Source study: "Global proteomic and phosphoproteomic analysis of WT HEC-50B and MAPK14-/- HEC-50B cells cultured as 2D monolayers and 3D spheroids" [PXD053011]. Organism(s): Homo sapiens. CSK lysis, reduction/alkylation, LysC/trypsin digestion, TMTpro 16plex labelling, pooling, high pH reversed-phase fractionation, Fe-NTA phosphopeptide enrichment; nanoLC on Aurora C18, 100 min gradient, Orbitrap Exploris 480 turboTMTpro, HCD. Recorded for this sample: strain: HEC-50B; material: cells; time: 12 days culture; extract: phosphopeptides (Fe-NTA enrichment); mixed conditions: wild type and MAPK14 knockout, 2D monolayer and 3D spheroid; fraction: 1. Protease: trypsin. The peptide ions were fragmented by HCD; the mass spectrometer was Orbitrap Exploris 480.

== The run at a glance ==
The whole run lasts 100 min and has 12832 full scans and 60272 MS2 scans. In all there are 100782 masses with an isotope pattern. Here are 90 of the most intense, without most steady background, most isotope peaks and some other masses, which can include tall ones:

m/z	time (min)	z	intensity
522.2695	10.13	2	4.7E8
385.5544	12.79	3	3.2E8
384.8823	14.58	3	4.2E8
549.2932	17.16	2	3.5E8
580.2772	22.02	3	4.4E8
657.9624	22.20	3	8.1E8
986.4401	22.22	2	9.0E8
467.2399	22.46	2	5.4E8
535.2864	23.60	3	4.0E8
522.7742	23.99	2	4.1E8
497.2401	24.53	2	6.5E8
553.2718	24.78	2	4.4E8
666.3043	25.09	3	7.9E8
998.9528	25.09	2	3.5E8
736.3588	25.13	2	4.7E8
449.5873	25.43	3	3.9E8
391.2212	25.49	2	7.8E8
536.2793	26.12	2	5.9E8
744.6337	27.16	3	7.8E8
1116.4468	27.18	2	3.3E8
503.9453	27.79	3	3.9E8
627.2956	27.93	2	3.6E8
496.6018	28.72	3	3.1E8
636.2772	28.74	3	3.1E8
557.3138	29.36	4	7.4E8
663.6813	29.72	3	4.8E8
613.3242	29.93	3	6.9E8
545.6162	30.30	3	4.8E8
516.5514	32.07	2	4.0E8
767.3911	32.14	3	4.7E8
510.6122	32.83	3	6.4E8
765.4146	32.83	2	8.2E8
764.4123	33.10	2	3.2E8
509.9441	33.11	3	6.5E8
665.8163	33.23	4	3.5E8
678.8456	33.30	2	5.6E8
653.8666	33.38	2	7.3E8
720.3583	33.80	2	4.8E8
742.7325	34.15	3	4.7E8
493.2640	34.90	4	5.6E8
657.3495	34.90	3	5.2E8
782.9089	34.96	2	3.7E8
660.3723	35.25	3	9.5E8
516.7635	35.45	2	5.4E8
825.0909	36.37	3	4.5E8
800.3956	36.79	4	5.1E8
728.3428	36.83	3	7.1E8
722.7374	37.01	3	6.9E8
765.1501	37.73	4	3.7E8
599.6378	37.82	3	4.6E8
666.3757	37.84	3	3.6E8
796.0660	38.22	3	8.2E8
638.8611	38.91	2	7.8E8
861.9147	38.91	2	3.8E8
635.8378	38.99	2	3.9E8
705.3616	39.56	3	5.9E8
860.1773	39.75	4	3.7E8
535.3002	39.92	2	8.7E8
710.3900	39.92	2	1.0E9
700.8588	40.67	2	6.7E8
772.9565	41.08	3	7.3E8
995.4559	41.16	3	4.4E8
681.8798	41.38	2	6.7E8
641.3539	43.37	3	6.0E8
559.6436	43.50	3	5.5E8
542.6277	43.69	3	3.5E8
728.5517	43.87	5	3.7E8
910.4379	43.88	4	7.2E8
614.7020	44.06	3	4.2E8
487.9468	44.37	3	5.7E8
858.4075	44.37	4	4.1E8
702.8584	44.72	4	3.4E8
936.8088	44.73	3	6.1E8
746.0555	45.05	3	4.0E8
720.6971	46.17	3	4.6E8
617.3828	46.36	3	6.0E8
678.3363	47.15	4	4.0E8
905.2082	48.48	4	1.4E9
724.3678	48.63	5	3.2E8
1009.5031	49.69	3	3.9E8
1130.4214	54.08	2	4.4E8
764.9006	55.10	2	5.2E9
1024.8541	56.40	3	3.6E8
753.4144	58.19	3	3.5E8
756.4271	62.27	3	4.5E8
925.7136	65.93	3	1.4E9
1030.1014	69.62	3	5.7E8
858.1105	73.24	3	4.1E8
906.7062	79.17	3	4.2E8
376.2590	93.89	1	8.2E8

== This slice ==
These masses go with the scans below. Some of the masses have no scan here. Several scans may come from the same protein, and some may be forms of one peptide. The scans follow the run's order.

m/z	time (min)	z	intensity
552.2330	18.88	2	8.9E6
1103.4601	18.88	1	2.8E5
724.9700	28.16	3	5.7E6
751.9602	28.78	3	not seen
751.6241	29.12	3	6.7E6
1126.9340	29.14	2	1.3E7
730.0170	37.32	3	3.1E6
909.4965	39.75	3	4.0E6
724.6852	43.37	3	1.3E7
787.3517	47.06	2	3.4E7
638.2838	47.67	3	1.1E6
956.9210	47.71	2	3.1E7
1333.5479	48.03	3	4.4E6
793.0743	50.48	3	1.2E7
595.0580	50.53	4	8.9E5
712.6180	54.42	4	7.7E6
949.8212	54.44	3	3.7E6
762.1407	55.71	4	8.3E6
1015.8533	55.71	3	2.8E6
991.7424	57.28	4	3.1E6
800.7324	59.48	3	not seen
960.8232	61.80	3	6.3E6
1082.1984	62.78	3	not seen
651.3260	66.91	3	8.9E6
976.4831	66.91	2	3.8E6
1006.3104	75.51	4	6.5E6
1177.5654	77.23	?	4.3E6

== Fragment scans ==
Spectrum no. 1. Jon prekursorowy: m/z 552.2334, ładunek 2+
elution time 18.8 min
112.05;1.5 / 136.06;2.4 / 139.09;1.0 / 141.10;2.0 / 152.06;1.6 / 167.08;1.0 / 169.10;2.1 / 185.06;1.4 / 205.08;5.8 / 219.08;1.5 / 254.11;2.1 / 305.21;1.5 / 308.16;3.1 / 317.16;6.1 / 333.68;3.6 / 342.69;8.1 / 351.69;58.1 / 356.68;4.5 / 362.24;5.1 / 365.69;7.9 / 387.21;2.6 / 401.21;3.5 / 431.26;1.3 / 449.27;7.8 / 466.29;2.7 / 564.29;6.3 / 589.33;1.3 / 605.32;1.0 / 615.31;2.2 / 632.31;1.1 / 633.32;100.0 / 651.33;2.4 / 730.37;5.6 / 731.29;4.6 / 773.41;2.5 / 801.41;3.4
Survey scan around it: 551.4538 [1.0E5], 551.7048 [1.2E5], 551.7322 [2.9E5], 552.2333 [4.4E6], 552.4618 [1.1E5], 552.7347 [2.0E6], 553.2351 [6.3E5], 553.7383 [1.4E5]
Interpretation: [TMTpro]-GSDS[Phospho]PAAD
Conf.: 99%
Not ruled out: none
What each peak is: 141.10 (int. PA-CO) | 169.10 (int. PA) | 205.08 (y2) | 305.21 (cleaved tag) | 362.24 (b1) | 431.26 (b2-H2O) | 449.27 (b2) | 564.29 (b3) | 633.32 (b4-H3PO4) | 730.37 (b5-H3PO4) | 731.29 (b4) | 801.41 (b6-H3PO4)

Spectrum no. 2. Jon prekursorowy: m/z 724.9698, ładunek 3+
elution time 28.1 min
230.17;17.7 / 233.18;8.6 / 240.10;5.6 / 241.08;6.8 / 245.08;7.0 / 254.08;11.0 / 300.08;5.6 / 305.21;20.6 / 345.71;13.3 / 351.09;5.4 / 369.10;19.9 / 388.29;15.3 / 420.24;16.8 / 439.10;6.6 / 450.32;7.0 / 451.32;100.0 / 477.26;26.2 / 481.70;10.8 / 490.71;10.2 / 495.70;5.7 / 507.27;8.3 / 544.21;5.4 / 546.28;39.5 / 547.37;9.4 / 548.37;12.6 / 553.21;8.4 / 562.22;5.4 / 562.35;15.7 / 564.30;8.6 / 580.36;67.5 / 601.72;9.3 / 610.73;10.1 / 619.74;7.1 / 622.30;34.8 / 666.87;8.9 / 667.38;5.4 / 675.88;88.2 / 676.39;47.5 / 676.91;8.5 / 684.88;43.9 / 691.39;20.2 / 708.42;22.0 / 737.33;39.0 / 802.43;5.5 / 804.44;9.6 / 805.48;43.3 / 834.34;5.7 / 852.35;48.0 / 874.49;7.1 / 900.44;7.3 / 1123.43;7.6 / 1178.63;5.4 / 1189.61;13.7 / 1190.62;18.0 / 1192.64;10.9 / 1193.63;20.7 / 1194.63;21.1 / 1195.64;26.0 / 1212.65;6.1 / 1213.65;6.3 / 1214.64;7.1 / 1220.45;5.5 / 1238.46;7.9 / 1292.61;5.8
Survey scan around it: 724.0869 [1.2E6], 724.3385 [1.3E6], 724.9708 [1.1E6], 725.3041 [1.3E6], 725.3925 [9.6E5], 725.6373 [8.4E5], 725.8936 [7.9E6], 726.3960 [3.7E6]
Interpretation: [TMTpro]-DSDDDSS[Phospho]DDEQEK[TMTpro]
Conf.: 65%
Not ruled out: [TMTpro]-DSDDDS[Phospho]SDDEQEK[TMTpro] 35%
The site of the modification is ambiguous.
What each peak is for the first candidate: 305.21 (cleaved tag) | 345.71 (y3-H2O²⁺) | 420.24 (b1) | 451.32 (y1) | 507.27 (b2) | 562.35 (y2-H2O) | 580.36 (y2) | 622.30 (b3) | 691.39 (y3-NH3) | 708.42 (y3) | 737.33 (b4) | 834.34 (b5-H2O) | 852.35 (b5) | 1123.43 (b8-H3PO4) | 1238.46 (b9-H3PO4)

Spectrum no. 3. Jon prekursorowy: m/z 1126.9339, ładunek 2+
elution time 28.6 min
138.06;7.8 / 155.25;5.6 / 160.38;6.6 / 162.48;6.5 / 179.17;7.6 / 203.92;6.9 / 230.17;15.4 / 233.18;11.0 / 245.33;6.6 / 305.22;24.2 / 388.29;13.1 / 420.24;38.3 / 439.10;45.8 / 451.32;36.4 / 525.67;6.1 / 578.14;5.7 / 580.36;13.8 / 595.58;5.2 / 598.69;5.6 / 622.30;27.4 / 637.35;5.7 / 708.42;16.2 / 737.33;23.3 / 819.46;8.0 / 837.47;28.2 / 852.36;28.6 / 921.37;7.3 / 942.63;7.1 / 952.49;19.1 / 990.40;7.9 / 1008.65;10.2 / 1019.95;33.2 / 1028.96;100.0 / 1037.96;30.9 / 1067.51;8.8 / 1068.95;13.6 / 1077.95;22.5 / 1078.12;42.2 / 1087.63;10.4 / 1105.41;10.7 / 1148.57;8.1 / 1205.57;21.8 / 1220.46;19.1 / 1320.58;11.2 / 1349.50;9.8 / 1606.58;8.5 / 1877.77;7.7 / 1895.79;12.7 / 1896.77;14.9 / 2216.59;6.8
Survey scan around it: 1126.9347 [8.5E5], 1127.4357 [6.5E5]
Interpretation: [TMTpro]-DSDDDS[Phospho]S[Phospho]DDEQEK[TMTpro]
Conf.: 99%
Not ruled out: none
What each peak is: 305.22 (cleaved tag) | 420.24 (b1) | 451.32 (y1) | 580.36 (y2) | 622.30 (b3) | 708.42 (y3) | 737.33 (b4) | 819.46 (y4-H2O) | 837.47 (y4) | 852.36 (b5) | 921.37 (b6-H3PO4) | 952.49 (y5) | 1067.51 (y6) | 1077.95 (parent-H3PO4²⁺)

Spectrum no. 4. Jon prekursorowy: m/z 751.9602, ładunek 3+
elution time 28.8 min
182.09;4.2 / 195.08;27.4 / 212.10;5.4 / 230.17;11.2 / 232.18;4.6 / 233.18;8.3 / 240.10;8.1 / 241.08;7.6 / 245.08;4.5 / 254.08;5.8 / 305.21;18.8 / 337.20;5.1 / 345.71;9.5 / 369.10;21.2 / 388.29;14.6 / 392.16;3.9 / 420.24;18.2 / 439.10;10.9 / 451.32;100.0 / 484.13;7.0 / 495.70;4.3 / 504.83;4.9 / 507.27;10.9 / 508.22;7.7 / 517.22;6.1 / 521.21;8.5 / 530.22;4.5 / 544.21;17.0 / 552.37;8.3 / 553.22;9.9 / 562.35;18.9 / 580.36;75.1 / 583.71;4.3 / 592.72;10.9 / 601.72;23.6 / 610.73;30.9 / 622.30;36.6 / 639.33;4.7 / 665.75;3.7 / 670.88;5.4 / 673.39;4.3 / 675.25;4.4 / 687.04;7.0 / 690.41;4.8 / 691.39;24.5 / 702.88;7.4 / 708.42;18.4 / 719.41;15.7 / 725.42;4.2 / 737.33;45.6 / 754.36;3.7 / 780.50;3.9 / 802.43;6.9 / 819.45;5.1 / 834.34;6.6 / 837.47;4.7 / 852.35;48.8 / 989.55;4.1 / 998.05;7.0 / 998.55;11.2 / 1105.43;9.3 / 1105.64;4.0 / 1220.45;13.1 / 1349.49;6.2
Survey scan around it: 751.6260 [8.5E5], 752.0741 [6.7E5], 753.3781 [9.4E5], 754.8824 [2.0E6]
Interpretation: [TMTpro]-DSDDDS[Phospho]S[Phospho]DDEQEK[TMTpro] with an M+1 precursor
Conf.: 99%
Not ruled out: none
What each peak is: 245.08 (int. DE) | 305.21 (cleaved tag) | 345.71 (y3-H2O²⁺) | 420.24 (b1) | 451.32 (y1) | 507.27 (b2) | 562.35 (y2-H2O) | 580.36 (y2) | 622.30 (b3) | 690.41 (y3-H2O) | 691.39 (y3-NH3) | 708.42 (y3) | 737.33 (b4) | 819.45 (y4-H2O) | 834.34 (b5-H2O) | 837.47 (y4) | 852.35 (b5)

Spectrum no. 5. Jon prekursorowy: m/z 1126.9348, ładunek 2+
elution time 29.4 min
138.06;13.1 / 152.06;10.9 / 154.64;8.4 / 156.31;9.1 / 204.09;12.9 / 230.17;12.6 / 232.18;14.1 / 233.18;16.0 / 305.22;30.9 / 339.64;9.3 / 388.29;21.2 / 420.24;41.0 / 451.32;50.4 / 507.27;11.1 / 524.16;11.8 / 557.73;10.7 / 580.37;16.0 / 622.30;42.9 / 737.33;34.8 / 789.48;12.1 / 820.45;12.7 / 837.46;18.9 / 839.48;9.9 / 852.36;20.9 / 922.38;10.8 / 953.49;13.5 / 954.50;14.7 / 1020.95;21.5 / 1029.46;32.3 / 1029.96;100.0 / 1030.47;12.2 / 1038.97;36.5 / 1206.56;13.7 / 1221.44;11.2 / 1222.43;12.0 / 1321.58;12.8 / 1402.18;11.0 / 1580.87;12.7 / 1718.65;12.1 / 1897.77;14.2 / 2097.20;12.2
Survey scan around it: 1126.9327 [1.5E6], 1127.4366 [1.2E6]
The same precursor as scan 3. Shared peaks include that scan's b1, b3, b4, b5, y1, y2 and y4.
Interpretation: [TMTpro]-DSDDDS[Phospho]S[Phospho]DDEQEK[TMTpro]
Conf.: 99%
Not ruled out: none
What each peak is: 305.22 (cleaved tag) | 420.24 (b1) | 451.32 (y1) | 507.27 (b2) | 580.37 (y2) | 622.30 (b3) | 737.33 (b4) | 837.46 (y4) | 852.36 (b5)

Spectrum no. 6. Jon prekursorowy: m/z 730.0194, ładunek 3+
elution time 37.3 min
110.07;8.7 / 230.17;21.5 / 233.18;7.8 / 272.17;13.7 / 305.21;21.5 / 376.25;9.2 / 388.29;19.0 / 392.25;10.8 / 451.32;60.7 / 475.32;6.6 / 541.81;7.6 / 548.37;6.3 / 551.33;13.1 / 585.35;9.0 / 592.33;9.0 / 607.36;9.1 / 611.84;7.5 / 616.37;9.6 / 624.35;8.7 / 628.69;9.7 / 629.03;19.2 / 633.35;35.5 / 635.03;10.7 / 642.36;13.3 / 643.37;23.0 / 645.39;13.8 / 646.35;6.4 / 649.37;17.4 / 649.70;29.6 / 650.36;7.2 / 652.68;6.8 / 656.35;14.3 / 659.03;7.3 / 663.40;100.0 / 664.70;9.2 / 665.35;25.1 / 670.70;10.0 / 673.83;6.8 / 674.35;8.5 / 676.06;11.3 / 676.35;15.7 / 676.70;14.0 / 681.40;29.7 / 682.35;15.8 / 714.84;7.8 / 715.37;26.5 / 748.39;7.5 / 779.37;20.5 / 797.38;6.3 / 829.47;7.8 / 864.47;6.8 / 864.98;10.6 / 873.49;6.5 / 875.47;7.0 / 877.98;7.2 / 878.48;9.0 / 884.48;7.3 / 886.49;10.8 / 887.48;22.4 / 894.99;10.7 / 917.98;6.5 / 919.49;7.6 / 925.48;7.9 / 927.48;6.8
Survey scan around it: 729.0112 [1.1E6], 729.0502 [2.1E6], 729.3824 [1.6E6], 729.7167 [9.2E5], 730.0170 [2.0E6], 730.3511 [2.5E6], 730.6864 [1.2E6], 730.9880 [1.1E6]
Interpretation: [TMTpro]-SGM[Oxidation]NS[Phospho]PLRTT[Phospho]PDK[TMTpro]
Conf.: 75%
Not ruled out: [TMTpro]-SGM[Oxidation]NS[Phospho]PLRT[Phospho]TPDK[TMTpro] 10%
The site of the modification is ambiguous.
What each peak is for the first candidate: 305.21 (cleaved tag) | 392.25 (b1) | 451.32 (y1) | 607.36 (y8-H3PO4²⁺) | 645.39 (y3-H2O) | 646.35 (b4-CH4SO) | 656.35 (y8²⁺) | 663.40 (y3) | 779.37 (b5-H3PO4)

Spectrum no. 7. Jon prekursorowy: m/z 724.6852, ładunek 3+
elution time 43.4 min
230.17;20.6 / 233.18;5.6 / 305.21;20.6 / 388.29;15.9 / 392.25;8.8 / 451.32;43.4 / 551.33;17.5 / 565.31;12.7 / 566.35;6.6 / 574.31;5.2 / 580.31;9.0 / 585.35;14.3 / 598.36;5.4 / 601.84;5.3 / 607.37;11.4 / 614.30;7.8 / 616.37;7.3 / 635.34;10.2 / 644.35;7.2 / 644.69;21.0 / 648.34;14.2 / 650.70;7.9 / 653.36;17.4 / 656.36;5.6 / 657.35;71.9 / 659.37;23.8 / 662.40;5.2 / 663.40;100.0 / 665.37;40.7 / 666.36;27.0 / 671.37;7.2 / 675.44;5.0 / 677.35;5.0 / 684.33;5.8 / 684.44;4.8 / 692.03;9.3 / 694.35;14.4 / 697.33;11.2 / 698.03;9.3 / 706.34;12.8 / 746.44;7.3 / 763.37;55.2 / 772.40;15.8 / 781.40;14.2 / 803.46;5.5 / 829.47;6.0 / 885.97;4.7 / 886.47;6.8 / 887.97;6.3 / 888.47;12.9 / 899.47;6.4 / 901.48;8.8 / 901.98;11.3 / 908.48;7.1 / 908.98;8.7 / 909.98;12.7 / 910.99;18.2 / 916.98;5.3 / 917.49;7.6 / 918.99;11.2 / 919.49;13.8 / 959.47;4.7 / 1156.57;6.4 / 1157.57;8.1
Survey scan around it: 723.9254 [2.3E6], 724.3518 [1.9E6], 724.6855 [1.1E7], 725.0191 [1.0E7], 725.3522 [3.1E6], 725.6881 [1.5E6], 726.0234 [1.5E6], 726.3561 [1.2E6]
Interpretation: [TMTpro]-SGMNS[Phospho]PLRTT[Phospho]PDK[TMTpro]
Conf.: 90%
Not ruled out: [TMTpro]-SGMNS[Phospho]PLRT[Phospho]TPDK[TMTpro] 10%
The site of the modification is ambiguous.
What each peak is for the first candidate: 305.21 (cleaved tag) | 392.25 (b1) | 451.32 (y1) | 565.31 (b8-H3PO4²⁺) | 566.35 (y2) | 580.31 (b3) | 607.37 (y8-H3PO4²⁺) | 614.30 (b8²⁺) | 656.36 (y8²⁺) | 663.40 (y3) | 666.36 (a4) | 692.03 (parent-H3PO4³⁺) | 694.35 (b4) | 706.34 (b10-H3PO4²⁺) | 746.44 (y4-H3PO4) | 763.37 (b5-H3PO4)

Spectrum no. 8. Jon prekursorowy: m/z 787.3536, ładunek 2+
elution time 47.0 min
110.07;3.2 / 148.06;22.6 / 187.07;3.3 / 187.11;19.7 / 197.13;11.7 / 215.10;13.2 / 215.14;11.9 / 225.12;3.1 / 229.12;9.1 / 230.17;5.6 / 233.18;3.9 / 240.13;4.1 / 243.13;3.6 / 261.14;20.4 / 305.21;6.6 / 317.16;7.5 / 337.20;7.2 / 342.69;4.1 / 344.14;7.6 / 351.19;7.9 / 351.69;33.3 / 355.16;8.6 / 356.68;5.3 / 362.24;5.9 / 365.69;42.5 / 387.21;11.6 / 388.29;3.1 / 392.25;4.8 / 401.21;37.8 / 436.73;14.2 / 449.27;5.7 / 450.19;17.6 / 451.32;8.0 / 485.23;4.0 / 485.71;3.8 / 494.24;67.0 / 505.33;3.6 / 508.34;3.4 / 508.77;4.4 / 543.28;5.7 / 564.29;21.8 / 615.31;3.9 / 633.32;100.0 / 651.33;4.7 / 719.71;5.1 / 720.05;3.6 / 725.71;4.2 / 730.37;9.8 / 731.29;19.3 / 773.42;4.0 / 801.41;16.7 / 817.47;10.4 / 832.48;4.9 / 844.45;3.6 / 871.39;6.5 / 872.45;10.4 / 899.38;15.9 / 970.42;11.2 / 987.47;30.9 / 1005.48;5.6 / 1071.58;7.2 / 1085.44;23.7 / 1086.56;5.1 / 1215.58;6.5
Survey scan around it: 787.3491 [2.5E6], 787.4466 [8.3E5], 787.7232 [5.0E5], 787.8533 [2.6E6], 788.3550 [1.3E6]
Against scan 1, the neutral mass is about 470.24 Da heavier. The peaks in common include scan 1's b1, b2, b3 and b4.
Interpretation: [TMTpro]-GSDS[Phospho]PAADVEIE
Conf.: 99%
Not ruled out: none
What each peak is: 148.06 (y1) | 187.07 (int. AD) | 187.11 (int. DV-CO) | 215.10 (int. DV) | 229.12 (int. VE) | 240.13 (int. PAA) | 243.13 (y2-H2O) | 261.14 (y2) | 305.21 (cleaved tag) | 344.14 (int. DVE) | 355.16 (int. PAAD) | 362.24 (b1) | 449.27 (b2) | 564.29 (b3) | 633.32 (b4-H3PO4) | 730.37 (b5-H3PO4) | 731.29 (b4) | 801.41 (b6-H3PO4) | 871.39 (a6) | 872.45 (b7-H3PO4) | 899.38 (b6) | 970.42 (b7) | 987.47 (b8-H3PO4) | 1085.44 (b8) | 1215.58 (b10-H3PO4)

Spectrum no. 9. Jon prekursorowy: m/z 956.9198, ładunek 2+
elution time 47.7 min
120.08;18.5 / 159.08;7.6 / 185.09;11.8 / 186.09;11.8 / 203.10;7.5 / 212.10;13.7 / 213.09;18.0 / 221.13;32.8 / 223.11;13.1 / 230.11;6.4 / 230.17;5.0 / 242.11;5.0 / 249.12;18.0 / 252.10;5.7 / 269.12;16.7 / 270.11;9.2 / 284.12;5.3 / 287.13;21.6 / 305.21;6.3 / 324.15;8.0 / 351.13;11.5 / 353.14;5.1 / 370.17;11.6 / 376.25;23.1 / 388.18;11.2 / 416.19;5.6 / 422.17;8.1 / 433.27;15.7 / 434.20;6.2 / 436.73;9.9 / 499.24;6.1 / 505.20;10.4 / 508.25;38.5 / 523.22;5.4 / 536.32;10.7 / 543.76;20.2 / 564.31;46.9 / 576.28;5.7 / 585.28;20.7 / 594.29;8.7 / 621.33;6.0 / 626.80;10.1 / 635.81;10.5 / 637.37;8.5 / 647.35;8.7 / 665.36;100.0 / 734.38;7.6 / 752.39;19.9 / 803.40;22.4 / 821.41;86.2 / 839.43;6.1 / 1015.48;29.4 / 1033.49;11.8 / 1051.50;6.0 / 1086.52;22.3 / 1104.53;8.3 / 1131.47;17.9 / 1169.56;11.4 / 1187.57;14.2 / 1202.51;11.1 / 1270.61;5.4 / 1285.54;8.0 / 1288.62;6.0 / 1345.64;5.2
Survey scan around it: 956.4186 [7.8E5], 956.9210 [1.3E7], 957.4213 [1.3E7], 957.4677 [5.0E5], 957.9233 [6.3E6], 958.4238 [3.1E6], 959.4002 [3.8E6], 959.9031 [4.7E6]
Interpretation: [TMTpro]-AGMTSS[Phospho]PDATTGQTFG
Conf.: 98%
Not ruled out: none
What each peak is: 120.08 (imm. F) | 159.08 (int. TG) | 185.09 (int. PD-CO) | 186.09 (int. GQ) | 203.10 (int. TT) | 212.10 (int. QT-H2O) | 213.09 (int. PD) | 221.13 (int. TF-CO) | 223.11 (y2) | 230.11 (int. QT) | 249.12 (int. TF) | 269.12 (int. TGQ-H2O) | 284.12 (int. PDA) | 287.13 (int. TGQ) | 305.21 (cleaved tag) | 324.15 (y3) | 376.25 (b1) | 388.18 (int. TTGQ) | 433.27 (b2) | 434.20 (y4-H2O) | 536.32 (a3) | 564.31 (b3) | 637.37 (a4) | 647.35 (b4-H2O) | 665.36 (b4) | 734.38 (b5-H2O) | 752.39 (b5) | 821.41 (b6-H3PO4) | 1033.49 (b8-H3PO4) | 1104.53 (b9-H3PO4) | 1131.47 (b8) | 1202.51 (b9) | 1285.54 (b10-H2O)

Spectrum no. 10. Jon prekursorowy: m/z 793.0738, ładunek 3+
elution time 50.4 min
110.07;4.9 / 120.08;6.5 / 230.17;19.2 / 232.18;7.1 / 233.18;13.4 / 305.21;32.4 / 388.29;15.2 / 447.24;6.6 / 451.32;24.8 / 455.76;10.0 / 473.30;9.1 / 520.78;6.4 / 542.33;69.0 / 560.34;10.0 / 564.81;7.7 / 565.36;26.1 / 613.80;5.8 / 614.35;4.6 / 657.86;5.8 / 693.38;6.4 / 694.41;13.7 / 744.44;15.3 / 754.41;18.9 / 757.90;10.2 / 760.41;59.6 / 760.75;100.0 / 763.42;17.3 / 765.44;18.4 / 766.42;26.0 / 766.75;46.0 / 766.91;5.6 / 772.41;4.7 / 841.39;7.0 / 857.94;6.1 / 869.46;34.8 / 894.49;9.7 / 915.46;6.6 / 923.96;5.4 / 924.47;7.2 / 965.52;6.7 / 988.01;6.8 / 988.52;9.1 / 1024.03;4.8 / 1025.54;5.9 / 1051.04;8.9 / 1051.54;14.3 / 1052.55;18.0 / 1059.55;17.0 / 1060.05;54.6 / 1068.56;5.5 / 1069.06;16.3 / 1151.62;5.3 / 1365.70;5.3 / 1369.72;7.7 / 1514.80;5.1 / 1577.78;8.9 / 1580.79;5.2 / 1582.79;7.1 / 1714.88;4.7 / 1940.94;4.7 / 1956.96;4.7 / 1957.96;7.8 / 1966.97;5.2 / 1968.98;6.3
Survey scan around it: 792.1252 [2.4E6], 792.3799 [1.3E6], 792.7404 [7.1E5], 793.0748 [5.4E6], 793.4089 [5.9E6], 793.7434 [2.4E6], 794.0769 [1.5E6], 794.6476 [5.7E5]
Interpretation: [TMTpro]-PAS[Phospho]PDRFAVSAEAENK[TMTpro]
Conf.: 99%
Not ruled out: none
What each peak is: 120.08 (imm. F) | 305.21 (cleaved tag) | 451.32 (y1) | 455.76 (b6-H3PO4²⁺) | 473.30 (b2) | 542.33 (b3-H3PO4) | 564.81 (b8-H3PO4²⁺) | 565.36 (y2) | 613.80 (b8²⁺) | 614.35 (b9-H3PO4²⁺) | 657.86 (b10-H3PO4²⁺) | 693.38 (b11-H3PO4²⁺) | 694.41 (y3) | 754.41 (b5-H3PO4) | 757.90 (b12-H3PO4²⁺) | 760.41 (parent-H3PO4³⁺) | 760.75 (parent-H3PO4³⁺ isotope) | 763.42 (y11²⁺) | 765.44 (y4) | 857.94 (b14-H3PO4²⁺) | 869.46 (y13²⁺) | 894.49 (y5) | 965.52 (y6) | 1052.55 (y7) | 1151.62 (y8) | 1369.72 (y10) | 1514.80 (b12-H3PO4) | 1714.88 (b14-H3PO4)

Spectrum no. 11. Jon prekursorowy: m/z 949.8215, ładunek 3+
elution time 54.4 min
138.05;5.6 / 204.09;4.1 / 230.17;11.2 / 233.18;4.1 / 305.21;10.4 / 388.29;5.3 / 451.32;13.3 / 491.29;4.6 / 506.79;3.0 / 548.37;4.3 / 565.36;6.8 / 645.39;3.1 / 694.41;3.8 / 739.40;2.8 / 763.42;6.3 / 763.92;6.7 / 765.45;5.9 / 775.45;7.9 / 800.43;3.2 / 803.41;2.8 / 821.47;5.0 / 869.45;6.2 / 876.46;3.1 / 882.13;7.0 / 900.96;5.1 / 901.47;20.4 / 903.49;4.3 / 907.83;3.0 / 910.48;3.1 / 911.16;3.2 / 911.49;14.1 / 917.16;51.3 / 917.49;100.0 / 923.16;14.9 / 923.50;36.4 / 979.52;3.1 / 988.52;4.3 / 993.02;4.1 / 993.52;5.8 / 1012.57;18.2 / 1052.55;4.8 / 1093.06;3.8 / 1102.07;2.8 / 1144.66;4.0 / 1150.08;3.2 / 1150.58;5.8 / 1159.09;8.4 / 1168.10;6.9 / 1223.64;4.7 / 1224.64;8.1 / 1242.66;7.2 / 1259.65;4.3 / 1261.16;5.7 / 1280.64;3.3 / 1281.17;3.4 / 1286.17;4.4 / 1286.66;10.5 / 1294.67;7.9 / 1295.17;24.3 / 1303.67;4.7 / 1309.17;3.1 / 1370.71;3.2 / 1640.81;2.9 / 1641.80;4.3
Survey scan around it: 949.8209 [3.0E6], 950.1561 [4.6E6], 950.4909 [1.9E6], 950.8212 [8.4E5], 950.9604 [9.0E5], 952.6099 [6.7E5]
Compared with scan 10, this peptide measures about 470.24 Da heavier. Shared peaks include scan 10's y1, y2, y3, y4, y7, y11²⁺ and y13²⁺.
Interpretation: [TMTpro]-WGARPAS[Phospho]PDRFAVSAEAENK[TMTpro]
Conf.: 99%
Not ruled out: none
What each peak is: 305.21 (cleaved tag) | 451.32 (y1) | 491.29 (b1) | 506.79 (b7-H3PO4²⁺) | 565.36 (y2) | 694.41 (y3) | 763.42 (y11²⁺) | 763.92 (y11²⁺ isotope) | 765.45 (y4) | 775.45 (b4) | 869.45 (y13²⁺) | 917.16 (parent-H3PO4³⁺) | 917.49 (parent-H3PO4³⁺ isotope) | 993.02 (b16-H3PO4²⁺) | 993.52 (b16-H3PO4²⁺ isotope) | 1012.57 (b7-H3PO4) | 1052.55 (y7) | 1093.06 (b18-H3PO4²⁺) | 1150.08 (b19-H3PO4²⁺) | 1150.58 (y18²⁺) | 1224.64 (b9-H3PO4)

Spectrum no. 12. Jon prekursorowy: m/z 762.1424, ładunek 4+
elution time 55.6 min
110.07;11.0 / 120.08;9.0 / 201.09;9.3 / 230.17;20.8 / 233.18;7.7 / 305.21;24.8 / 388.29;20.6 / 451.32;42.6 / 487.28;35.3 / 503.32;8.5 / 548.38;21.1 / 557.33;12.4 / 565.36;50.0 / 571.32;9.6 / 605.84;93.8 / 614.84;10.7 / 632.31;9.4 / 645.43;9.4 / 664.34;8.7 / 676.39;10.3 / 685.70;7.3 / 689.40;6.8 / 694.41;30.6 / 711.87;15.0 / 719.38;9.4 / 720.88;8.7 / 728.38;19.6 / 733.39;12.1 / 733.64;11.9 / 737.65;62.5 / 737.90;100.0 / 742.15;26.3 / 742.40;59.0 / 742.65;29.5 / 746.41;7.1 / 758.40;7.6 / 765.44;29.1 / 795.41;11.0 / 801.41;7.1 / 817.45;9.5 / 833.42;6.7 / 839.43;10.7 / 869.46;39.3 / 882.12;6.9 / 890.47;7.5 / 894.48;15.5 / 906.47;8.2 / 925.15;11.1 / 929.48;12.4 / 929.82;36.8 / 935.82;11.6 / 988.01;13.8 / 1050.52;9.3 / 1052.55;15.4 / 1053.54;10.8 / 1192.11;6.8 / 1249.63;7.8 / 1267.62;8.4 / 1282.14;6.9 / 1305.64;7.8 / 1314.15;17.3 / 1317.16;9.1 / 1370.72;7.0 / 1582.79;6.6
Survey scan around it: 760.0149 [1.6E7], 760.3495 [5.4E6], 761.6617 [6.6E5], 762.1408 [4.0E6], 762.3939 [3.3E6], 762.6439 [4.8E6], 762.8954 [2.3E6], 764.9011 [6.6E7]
Compared with scan 11, this peptide measures about 198.10 Da heavier. Shared peaks include that scan's y1, y2, y3, y4, y7 and y13²⁺. Shifted by that mass: that scan's b1 to 689.40 (b3 here).
Interpretation: [TMTpro]-PTWGARPAS[Phospho]PDRFAVSAEAENK[TMTpro]
Conf.: 99%
Not ruled out: none
What each peak is: 120.08 (imm. F) | 201.09 (int. AE) | 305.21 (cleaved tag) | 451.32 (y1) | 487.28 (b6²⁺) | 503.32 (b2) | 565.36 (y2) | 571.32 (b8²⁺) | 605.84 (b9-H3PO4²⁺) | 632.31 (b14³⁺) | 676.39 (y3-H2O) | 689.40 (b3) | 694.41 (y3) | 711.87 (b11-H3PO4²⁺) | 737.65 (parent-H3PO4⁴⁺) | 737.90 (parent-H3PO4⁴⁺ isotope) | 746.41 (b4) | 765.44 (y4) | 817.45 (b5) | 869.46 (y13²⁺) | 894.48 (y5) | 988.01 (y16-H3PO4²⁺) | 1052.55 (y7) | 1192.11 (b20-H3PO4²⁺)

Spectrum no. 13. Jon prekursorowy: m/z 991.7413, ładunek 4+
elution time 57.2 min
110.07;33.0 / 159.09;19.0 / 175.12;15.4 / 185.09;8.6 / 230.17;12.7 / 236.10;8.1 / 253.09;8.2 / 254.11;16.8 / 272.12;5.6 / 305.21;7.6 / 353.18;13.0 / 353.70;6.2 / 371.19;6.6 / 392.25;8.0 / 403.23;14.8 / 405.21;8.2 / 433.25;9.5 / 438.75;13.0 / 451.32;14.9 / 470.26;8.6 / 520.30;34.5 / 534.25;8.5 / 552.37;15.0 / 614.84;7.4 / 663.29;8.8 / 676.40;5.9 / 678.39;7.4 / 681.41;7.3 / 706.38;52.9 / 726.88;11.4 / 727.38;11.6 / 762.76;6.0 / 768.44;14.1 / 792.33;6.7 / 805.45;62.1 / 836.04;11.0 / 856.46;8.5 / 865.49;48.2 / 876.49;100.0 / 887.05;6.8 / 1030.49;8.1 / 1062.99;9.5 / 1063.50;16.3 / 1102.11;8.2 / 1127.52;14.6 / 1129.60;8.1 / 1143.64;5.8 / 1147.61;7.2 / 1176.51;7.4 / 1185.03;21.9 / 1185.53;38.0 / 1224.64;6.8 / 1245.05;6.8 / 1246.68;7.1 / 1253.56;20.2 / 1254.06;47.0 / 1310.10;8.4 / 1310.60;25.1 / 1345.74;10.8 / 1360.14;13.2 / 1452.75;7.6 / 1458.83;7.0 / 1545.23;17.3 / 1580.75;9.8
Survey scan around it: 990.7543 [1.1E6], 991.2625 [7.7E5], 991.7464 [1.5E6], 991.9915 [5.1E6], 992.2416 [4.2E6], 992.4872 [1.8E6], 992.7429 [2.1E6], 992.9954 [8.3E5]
Interpretation: [TMTpro]-SQWVAPSSVVLHDEGQNEEDVEK[TMTpro]EEETER
Conf.: 99%
Not ruled out: none
What each peak is: 110.07 (imm. H) | 159.09 (imm. W) | 175.12 (y1) | 185.09 (int. PS) | 253.09 (int. HD) | 254.11 (int. PSS-H2O) | 272.12 (int. PSS) | 305.21 (cleaved tag) | 371.19 (int. PSSV) | 392.25 (b1) | 405.21 (y3) | 470.26 (int. PSSVV) | 520.30 (b2) | 534.25 (y4) | 663.29 (y5) | 678.39 (a3) | 706.38 (b3) | 726.88 (y9²⁺) | 727.38 (y9²⁺ isotope) | 792.33 (y6) | 805.45 (b4) | 836.04 (y18³⁺) | 876.49 (b5) | 1062.99 (y15²⁺) | 1063.50 (y15²⁺ isotope) | 1127.52 (y16²⁺) | 1129.60 (b8-H2O) | 1147.61 (b8) | 1176.51 (y17-NH3²⁺) | 1185.03 (y17²⁺) | 1185.53 (y17²⁺ isotope) | 1224.64 (y7) | 1245.05 (y18-NH3²⁺) | 1246.68 (b9) | 1253.56 (y18²⁺) | 1254.06 (y18²⁺ isotope) | 1310.10 (y19²⁺) | 1310.60 (y19²⁺ isotope) | 1345.74 (b10) | 1452.75 (y9) | 1458.83 (b11)

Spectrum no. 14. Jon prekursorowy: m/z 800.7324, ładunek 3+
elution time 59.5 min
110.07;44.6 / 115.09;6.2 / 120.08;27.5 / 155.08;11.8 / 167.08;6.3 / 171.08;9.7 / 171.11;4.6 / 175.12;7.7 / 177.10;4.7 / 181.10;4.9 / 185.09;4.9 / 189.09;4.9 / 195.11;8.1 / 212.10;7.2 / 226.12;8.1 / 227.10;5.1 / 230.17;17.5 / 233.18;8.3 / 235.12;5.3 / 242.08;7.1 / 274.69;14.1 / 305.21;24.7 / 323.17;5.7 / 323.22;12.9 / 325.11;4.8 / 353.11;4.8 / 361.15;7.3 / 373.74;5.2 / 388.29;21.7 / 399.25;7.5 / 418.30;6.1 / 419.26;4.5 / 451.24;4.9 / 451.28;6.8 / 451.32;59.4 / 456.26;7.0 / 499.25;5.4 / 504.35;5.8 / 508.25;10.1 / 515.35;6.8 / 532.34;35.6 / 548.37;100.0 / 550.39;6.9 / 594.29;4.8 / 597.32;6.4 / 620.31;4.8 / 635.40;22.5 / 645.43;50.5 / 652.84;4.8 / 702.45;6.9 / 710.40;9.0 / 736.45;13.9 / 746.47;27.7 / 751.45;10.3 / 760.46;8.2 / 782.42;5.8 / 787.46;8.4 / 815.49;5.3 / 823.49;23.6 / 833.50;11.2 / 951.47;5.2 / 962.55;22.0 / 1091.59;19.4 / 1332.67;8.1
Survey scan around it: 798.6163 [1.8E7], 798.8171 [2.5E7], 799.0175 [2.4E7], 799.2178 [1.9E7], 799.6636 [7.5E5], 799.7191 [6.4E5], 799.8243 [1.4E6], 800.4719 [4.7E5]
Interpretation: [TMTpro]-GGLLTSEEDS[Phospho]GFSTSPK[TMTpro]
Conf.: 98%
Not ruled out: none
What each peak is: 120.08 (imm. F) | 167.08 (int. SP-H2O) | 171.08 (int. TS-H2O) | 171.11 (int. GL) | 185.09 (int. SP) | 189.09 (int. TS) | 274.69 (y2²⁺) | 305.21 (cleaved tag) | 419.26 (b2) | 451.32 (y1) | 504.35 (a3) | 532.34 (b3) | 548.37 (y2) | 635.40 (y3) | 645.43 (b4) | 736.45 (y4) | 746.47 (b5) | 815.49 (b6-H2O) | 823.49 (y5) | 833.50 (b6) | 962.55 (b7) | 1091.59 (b8) | 1332.67 (b11-H3PO4)

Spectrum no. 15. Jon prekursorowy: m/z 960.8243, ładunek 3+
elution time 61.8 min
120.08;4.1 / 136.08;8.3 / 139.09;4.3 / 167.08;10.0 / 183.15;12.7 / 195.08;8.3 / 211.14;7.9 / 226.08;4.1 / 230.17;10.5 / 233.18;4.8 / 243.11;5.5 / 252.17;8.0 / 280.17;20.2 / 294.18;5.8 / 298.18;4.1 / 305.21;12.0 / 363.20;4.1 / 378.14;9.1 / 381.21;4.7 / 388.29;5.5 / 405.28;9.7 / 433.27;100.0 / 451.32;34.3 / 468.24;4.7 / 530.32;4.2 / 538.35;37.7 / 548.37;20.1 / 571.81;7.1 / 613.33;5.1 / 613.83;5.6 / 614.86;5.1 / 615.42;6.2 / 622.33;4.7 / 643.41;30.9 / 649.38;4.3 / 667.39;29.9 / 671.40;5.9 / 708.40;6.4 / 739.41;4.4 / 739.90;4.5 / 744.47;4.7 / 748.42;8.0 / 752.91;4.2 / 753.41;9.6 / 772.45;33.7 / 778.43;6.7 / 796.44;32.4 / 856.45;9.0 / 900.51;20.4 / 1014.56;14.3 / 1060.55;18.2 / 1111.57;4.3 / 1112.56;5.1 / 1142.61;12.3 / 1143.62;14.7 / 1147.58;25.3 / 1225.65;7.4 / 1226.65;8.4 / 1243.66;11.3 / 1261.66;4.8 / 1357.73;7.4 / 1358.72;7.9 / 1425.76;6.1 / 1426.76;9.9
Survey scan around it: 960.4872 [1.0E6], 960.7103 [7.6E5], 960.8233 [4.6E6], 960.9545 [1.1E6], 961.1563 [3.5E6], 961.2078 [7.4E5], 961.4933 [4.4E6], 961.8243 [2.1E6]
Interpretation: [TMTpro]-QPLEQNQTIS[Phospho]PLSTYEESK[TMTpro]
Conf.: 99%
Not ruled out: none
What each peak is: 136.08 (imm. Y) | 183.15 (int. PL-CO) | 211.14 (int. PL) | 243.11 (int. QN) | 280.17 (int. PLS-H2O) | 298.18 (int. PLS) | 305.21 (cleaved tag) | 378.14 (int. IS[Phospho]P) | 405.28 (a1) | 433.27 (b1) | 451.32 (y1) | 468.24 (int. PLEQ) | 530.32 (b2) | 538.35 (y2) | 615.42 (a3) | 643.41 (b3) | 649.38 (y3-H2O) | 667.39 (y3) | 772.45 (b4) | 778.43 (y4-H2O) | 796.44 (y4) | 900.51 (b5) | 1014.56 (b6) | 1060.55 (y6) | 1142.61 (b7) | 1143.62 (b7 isotope) | 1147.58 (y7) | 1225.65 (b8-H2O) | 1226.65 (b8-H2O isotope) | 1243.66 (b8) | 1425.76 (b10-H3PO4) | 1426.76 (b10-H3PO4 isotope)

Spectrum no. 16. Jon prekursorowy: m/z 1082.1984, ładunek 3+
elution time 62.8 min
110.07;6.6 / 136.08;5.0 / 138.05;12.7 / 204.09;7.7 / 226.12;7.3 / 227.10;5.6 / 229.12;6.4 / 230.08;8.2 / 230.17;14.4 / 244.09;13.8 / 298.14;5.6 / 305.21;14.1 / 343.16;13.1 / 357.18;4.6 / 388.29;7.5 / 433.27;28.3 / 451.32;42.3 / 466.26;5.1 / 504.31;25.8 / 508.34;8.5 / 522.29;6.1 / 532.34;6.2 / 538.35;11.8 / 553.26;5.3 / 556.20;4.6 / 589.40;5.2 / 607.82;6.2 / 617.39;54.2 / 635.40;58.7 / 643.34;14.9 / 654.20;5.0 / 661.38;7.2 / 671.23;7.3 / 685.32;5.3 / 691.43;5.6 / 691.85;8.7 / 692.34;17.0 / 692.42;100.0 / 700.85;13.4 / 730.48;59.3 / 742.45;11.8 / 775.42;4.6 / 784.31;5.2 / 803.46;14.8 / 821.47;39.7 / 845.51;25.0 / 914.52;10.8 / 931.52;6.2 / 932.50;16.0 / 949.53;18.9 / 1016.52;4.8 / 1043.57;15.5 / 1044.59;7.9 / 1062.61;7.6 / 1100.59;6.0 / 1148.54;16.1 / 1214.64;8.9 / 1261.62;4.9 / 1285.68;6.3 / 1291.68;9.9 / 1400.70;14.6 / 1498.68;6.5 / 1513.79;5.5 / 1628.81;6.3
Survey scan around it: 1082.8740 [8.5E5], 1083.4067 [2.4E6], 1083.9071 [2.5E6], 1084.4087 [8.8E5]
Interpretation: [TMTpro]-QALLDS[Phospho]EGNADIDQVDNLQEGPSK[TMTpro]
Conf.: 99%
Not ruled out: none
What each peak is: 229.12 (int. LD) | 230.08 (int. DN) | 244.09 (int. DQ) | 305.21 (cleaved tag) | 343.16 (int. DQV) | 357.18 (int. IDQ) | 433.27 (b1) | 451.32 (y1) | 466.26 (y6-H2O²⁺) | 504.31 (b2) | 538.35 (y2) | 589.40 (a3) | 617.39 (b3) | 635.40 (y3) | 692.42 (y4) | 730.48 (b4) | 803.46 (y5-H2O) | 821.47 (y5) | 845.51 (b5) | 914.52 (b6-H3PO4) | 931.52 (y6-H2O) | 932.50 (y6-NH3) | 949.53 (y6) | 1043.57 (b7-H3PO4) | 1044.59 (y7-H2O) | 1062.61 (y7) | 1100.59 (b8-H3PO4) | 1214.64 (b9-H3PO4) | 1285.68 (b10-H3PO4) | 1291.68 (y9) | 1400.70 (b11-H3PO4) | 1498.68 (b11) | 1513.79 (b12-H3PO4) | 1628.81 (b13-H3PO4)

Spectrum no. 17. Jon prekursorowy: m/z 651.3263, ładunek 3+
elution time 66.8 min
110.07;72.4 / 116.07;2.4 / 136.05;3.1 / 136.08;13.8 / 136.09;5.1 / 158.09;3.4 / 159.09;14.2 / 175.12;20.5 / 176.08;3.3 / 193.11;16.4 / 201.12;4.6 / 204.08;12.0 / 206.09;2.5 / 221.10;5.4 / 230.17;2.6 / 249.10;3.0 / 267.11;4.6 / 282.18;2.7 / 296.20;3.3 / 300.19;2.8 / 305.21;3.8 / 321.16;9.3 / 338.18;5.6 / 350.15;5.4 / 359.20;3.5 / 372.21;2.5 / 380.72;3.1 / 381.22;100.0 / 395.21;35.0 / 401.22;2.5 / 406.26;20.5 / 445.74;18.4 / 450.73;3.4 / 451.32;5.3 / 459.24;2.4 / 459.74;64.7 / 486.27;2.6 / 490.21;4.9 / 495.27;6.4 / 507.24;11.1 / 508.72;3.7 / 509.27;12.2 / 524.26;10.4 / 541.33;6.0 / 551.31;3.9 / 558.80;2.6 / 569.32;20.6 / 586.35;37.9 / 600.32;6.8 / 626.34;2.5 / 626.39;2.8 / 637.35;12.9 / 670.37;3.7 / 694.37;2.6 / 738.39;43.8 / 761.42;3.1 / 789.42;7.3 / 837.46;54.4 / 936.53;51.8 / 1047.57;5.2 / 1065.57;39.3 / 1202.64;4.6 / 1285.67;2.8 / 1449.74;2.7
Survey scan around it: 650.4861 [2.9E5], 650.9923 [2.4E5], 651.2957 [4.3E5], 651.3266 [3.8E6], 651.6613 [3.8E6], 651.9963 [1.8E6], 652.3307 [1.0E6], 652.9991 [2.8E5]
Interpretation: [TMTpro]-TYT[Phospho]HEVVTLWYR
Conf.: 99%
Not ruled out: none
What each peak is: 110.07 (imm. H) | 136.08 (imm. Y) | 158.09 (y1-NH3) | 159.09 (imm. W) | 175.12 (y1) | 201.12 (int. VT) | 249.10 (int. HE-H2O) | 267.11 (int. HE) | 282.18 (int. VVT-H2O) | 300.19 (int. VVT) | 305.21 (cleaved tag) | 321.16 (y2-NH3) | 338.18 (y2) | 350.15 (int. WY) | 395.21 (b4-H3PO4²⁺) | 401.22 (int. TLW) | 406.26 (b1) | 459.74 (b5-H3PO4²⁺) | 507.24 (y3-NH3) | 508.72 (b5²⁺) | 509.27 (b6-H3PO4²⁺) | 524.26 (y3) | 541.33 (a2) | 551.31 (b2-H2O) | 558.80 (b7-H3PO4²⁺) | 569.32 (b2) | 637.35 (y4) | 738.39 (y5) | 789.42 (b4-H3PO4) | 837.46 (y6) | 936.53 (y7) | 1047.57 (y8-H2O) | 1065.57 (y8) | 1202.64 (y9) | 1285.67 (y10-H3PO4)

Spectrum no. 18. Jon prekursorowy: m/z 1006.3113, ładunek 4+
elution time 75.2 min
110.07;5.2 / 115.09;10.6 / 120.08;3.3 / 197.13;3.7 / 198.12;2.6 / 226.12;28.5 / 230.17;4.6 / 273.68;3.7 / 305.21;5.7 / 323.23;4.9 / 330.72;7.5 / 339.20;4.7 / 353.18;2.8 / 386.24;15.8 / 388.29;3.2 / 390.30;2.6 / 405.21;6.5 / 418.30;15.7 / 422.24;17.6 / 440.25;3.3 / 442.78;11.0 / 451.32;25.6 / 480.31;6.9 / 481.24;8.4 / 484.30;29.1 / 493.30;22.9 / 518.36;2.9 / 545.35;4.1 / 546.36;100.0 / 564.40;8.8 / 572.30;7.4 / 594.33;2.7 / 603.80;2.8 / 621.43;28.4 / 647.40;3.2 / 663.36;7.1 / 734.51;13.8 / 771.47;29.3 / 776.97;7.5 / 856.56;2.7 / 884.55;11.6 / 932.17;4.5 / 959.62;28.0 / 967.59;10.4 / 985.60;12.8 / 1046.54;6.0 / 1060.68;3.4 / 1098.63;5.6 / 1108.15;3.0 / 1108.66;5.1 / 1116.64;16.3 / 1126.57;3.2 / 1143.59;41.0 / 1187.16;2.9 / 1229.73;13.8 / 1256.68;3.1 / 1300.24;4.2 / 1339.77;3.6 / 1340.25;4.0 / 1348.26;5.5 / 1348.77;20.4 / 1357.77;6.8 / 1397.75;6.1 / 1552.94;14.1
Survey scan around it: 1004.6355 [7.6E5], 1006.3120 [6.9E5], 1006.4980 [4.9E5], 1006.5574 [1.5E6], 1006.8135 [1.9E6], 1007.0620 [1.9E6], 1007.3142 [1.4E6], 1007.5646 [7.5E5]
Interpretation: [TMTpro]-LQPQITMIPPSAQPPRTQT[Phospho]PPLGQTPQLGLK[TMTpro]
Conf.: 70%
Not ruled out: [TMTpro]-LQPQITMIPPSAQPPRT[Phospho]QTPPLGQTPQLGLK[TMTpro] 25%
The site of the modification is ambiguous.
What each peak is for the first candidate: 198.12 (int. QP-CO) | 226.12 (int. QP) | 305.21 (cleaved tag) | 339.20 (int. PQI) | 353.18 (int. PPSA) | 390.30 (a1) | 418.30 (b1) | 440.25 (int. PQIT) | 451.32 (y1) | 480.31 (y6²⁺) | 481.24 (int. PPSAQ) | 518.36 (a2) | 546.36 (b2) | 564.40 (y2) | 594.33 (int. PPLGQT) | 621.43 (y3) | 734.51 (y4) | 771.47 (b4) | 776.97 (y12²⁺) | 856.56 (a5) | 884.55 (b5) | 959.62 (y6) | 967.59 (b6-H2O) | 985.60 (b6) | 1060.68 (y7) | 1098.63 (b7-H2O) | 1108.15 (y18-H3PO4²⁺) | 1108.66 (y18-H3PO4²⁺ isotope) | 1116.64 (b7) | 1229.73 (b8) | 1256.68 (y20²⁺) | 1340.25 (b22-H3PO4²⁺) | 1348.26 (y23-H3PO4²⁺) | 1552.94 (y12)

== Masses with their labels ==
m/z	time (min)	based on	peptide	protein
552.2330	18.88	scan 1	[TMTpro]-GSDS[Phospho]PAAD	SF3B2
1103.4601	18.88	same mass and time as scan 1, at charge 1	[TMTpro]-GSDS[Phospho]PAAD	SF3B2
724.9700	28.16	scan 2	[TMTpro]-DSDDDSS[Phospho]DDEQEK[TMTpro] (site uncertain)	SF3B2
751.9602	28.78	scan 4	[TMTpro]-DSDDDS[Phospho]S[Phospho]DDEQEK[TMTpro] with an M+1 precursor	SF3B2
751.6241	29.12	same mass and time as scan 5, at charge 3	[TMTpro]-DSDDDS[Phospho]S[Phospho]DDEQEK[TMTpro]	SF3B2
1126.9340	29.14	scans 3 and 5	[TMTpro]-DSDDDS[Phospho]S[Phospho]DDEQEK[TMTpro]	SF3B2
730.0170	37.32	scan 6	[TMTpro]-SGM[Oxidation]NS[Phospho]PLRTT[Phospho]PDK[TMTpro] (site uncertain)	ZNF148
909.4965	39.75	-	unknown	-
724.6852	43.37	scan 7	[TMTpro]-SGMNS[Phospho]PLRTT[Phospho]PDK[TMTpro] (site uncertain)	ZNF148
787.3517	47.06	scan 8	[TMTpro]-GSDS[Phospho]PAADVEIE	SF3B2
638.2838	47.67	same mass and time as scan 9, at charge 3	[TMTpro]-AGMTSS[Phospho]PDATTGQTFG	ZNF148
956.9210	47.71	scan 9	[TMTpro]-AGMTSS[Phospho]PDATTGQTFG	ZNF148
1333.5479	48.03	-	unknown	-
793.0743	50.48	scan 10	[TMTpro]-PAS[Phospho]PDRFAVSAEAENK[TMTpro]	KHNYN
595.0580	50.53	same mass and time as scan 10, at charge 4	[TMTpro]-PAS[Phospho]PDRFAVSAEAENK[TMTpro]	KHNYN
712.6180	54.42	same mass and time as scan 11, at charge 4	[TMTpro]-WGARPAS[Phospho]PDRFAVSAEAENK[TMTpro]	KHNYN
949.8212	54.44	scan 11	[TMTpro]-WGARPAS[Phospho]PDRFAVSAEAENK[TMTpro]	KHNYN
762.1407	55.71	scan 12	[TMTpro]-PTWGARPAS[Phospho]PDRFAVSAEAENK[TMTpro]	KHNYN
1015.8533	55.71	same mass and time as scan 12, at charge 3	[TMTpro]-PTWGARPAS[Phospho]PDRFAVSAEAENK[TMTpro]	KHNYN
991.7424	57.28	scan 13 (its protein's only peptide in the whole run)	[TMTpro]-SQWVAPSSVVLHDEGQNEEDVEK[TMTpro]EEETER	DIS3 (rests on one peptide)
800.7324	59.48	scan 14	[TMTpro]-GGLLTSEEDS[Phospho]GFSTSPK[TMTpro]	ZNF148
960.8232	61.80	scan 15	[TMTpro]-QPLEQNQTIS[Phospho]PLSTYEESK[TMTpro]	ZNF148
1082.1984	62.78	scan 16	[TMTpro]-QALLDS[Phospho]EGNADIDQVDNLQEGPSK[TMTpro]	ZNF148
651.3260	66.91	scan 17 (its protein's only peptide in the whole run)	[TMTpro]-TYT[Phospho]HEVVTLWYR	CDK2 (or a close relative) (rests on one peptide)
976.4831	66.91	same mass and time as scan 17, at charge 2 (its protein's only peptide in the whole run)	[TMTpro]-TYT[Phospho]HEVVTLWYR	CDK2 (or a close relative) (rests on one peptide)
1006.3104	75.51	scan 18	[TMTpro]-LQPQITMIPPSAQPPRTQT[Phospho]PPLGQTPQLGLK[TMTpro] (site uncertain)	EIF4G2
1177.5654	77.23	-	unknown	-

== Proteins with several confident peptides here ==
- Scans 1, 2, 3, 4, 5 and 8: 3 peptides of Splicing factor 3B subunit 2 (SF3B2, Q13435). These scans cover residues 359-370 and 430-442 of its 895 residues.
- Scans 6, 7, 9, 14, 15 and 16: 5 peptides of Zinc finger protein 148 (ZNF148, Q9UQR1). These scans cover residues 292-308, 403-421, 433-456, 661-673 and 779-794 of its 794 residues.
- Scans 10, 11 and 12: 3 peptides of Protein KHNYN (KHNYN, O15037). These scans cover residues 2-23 of its 678 residues.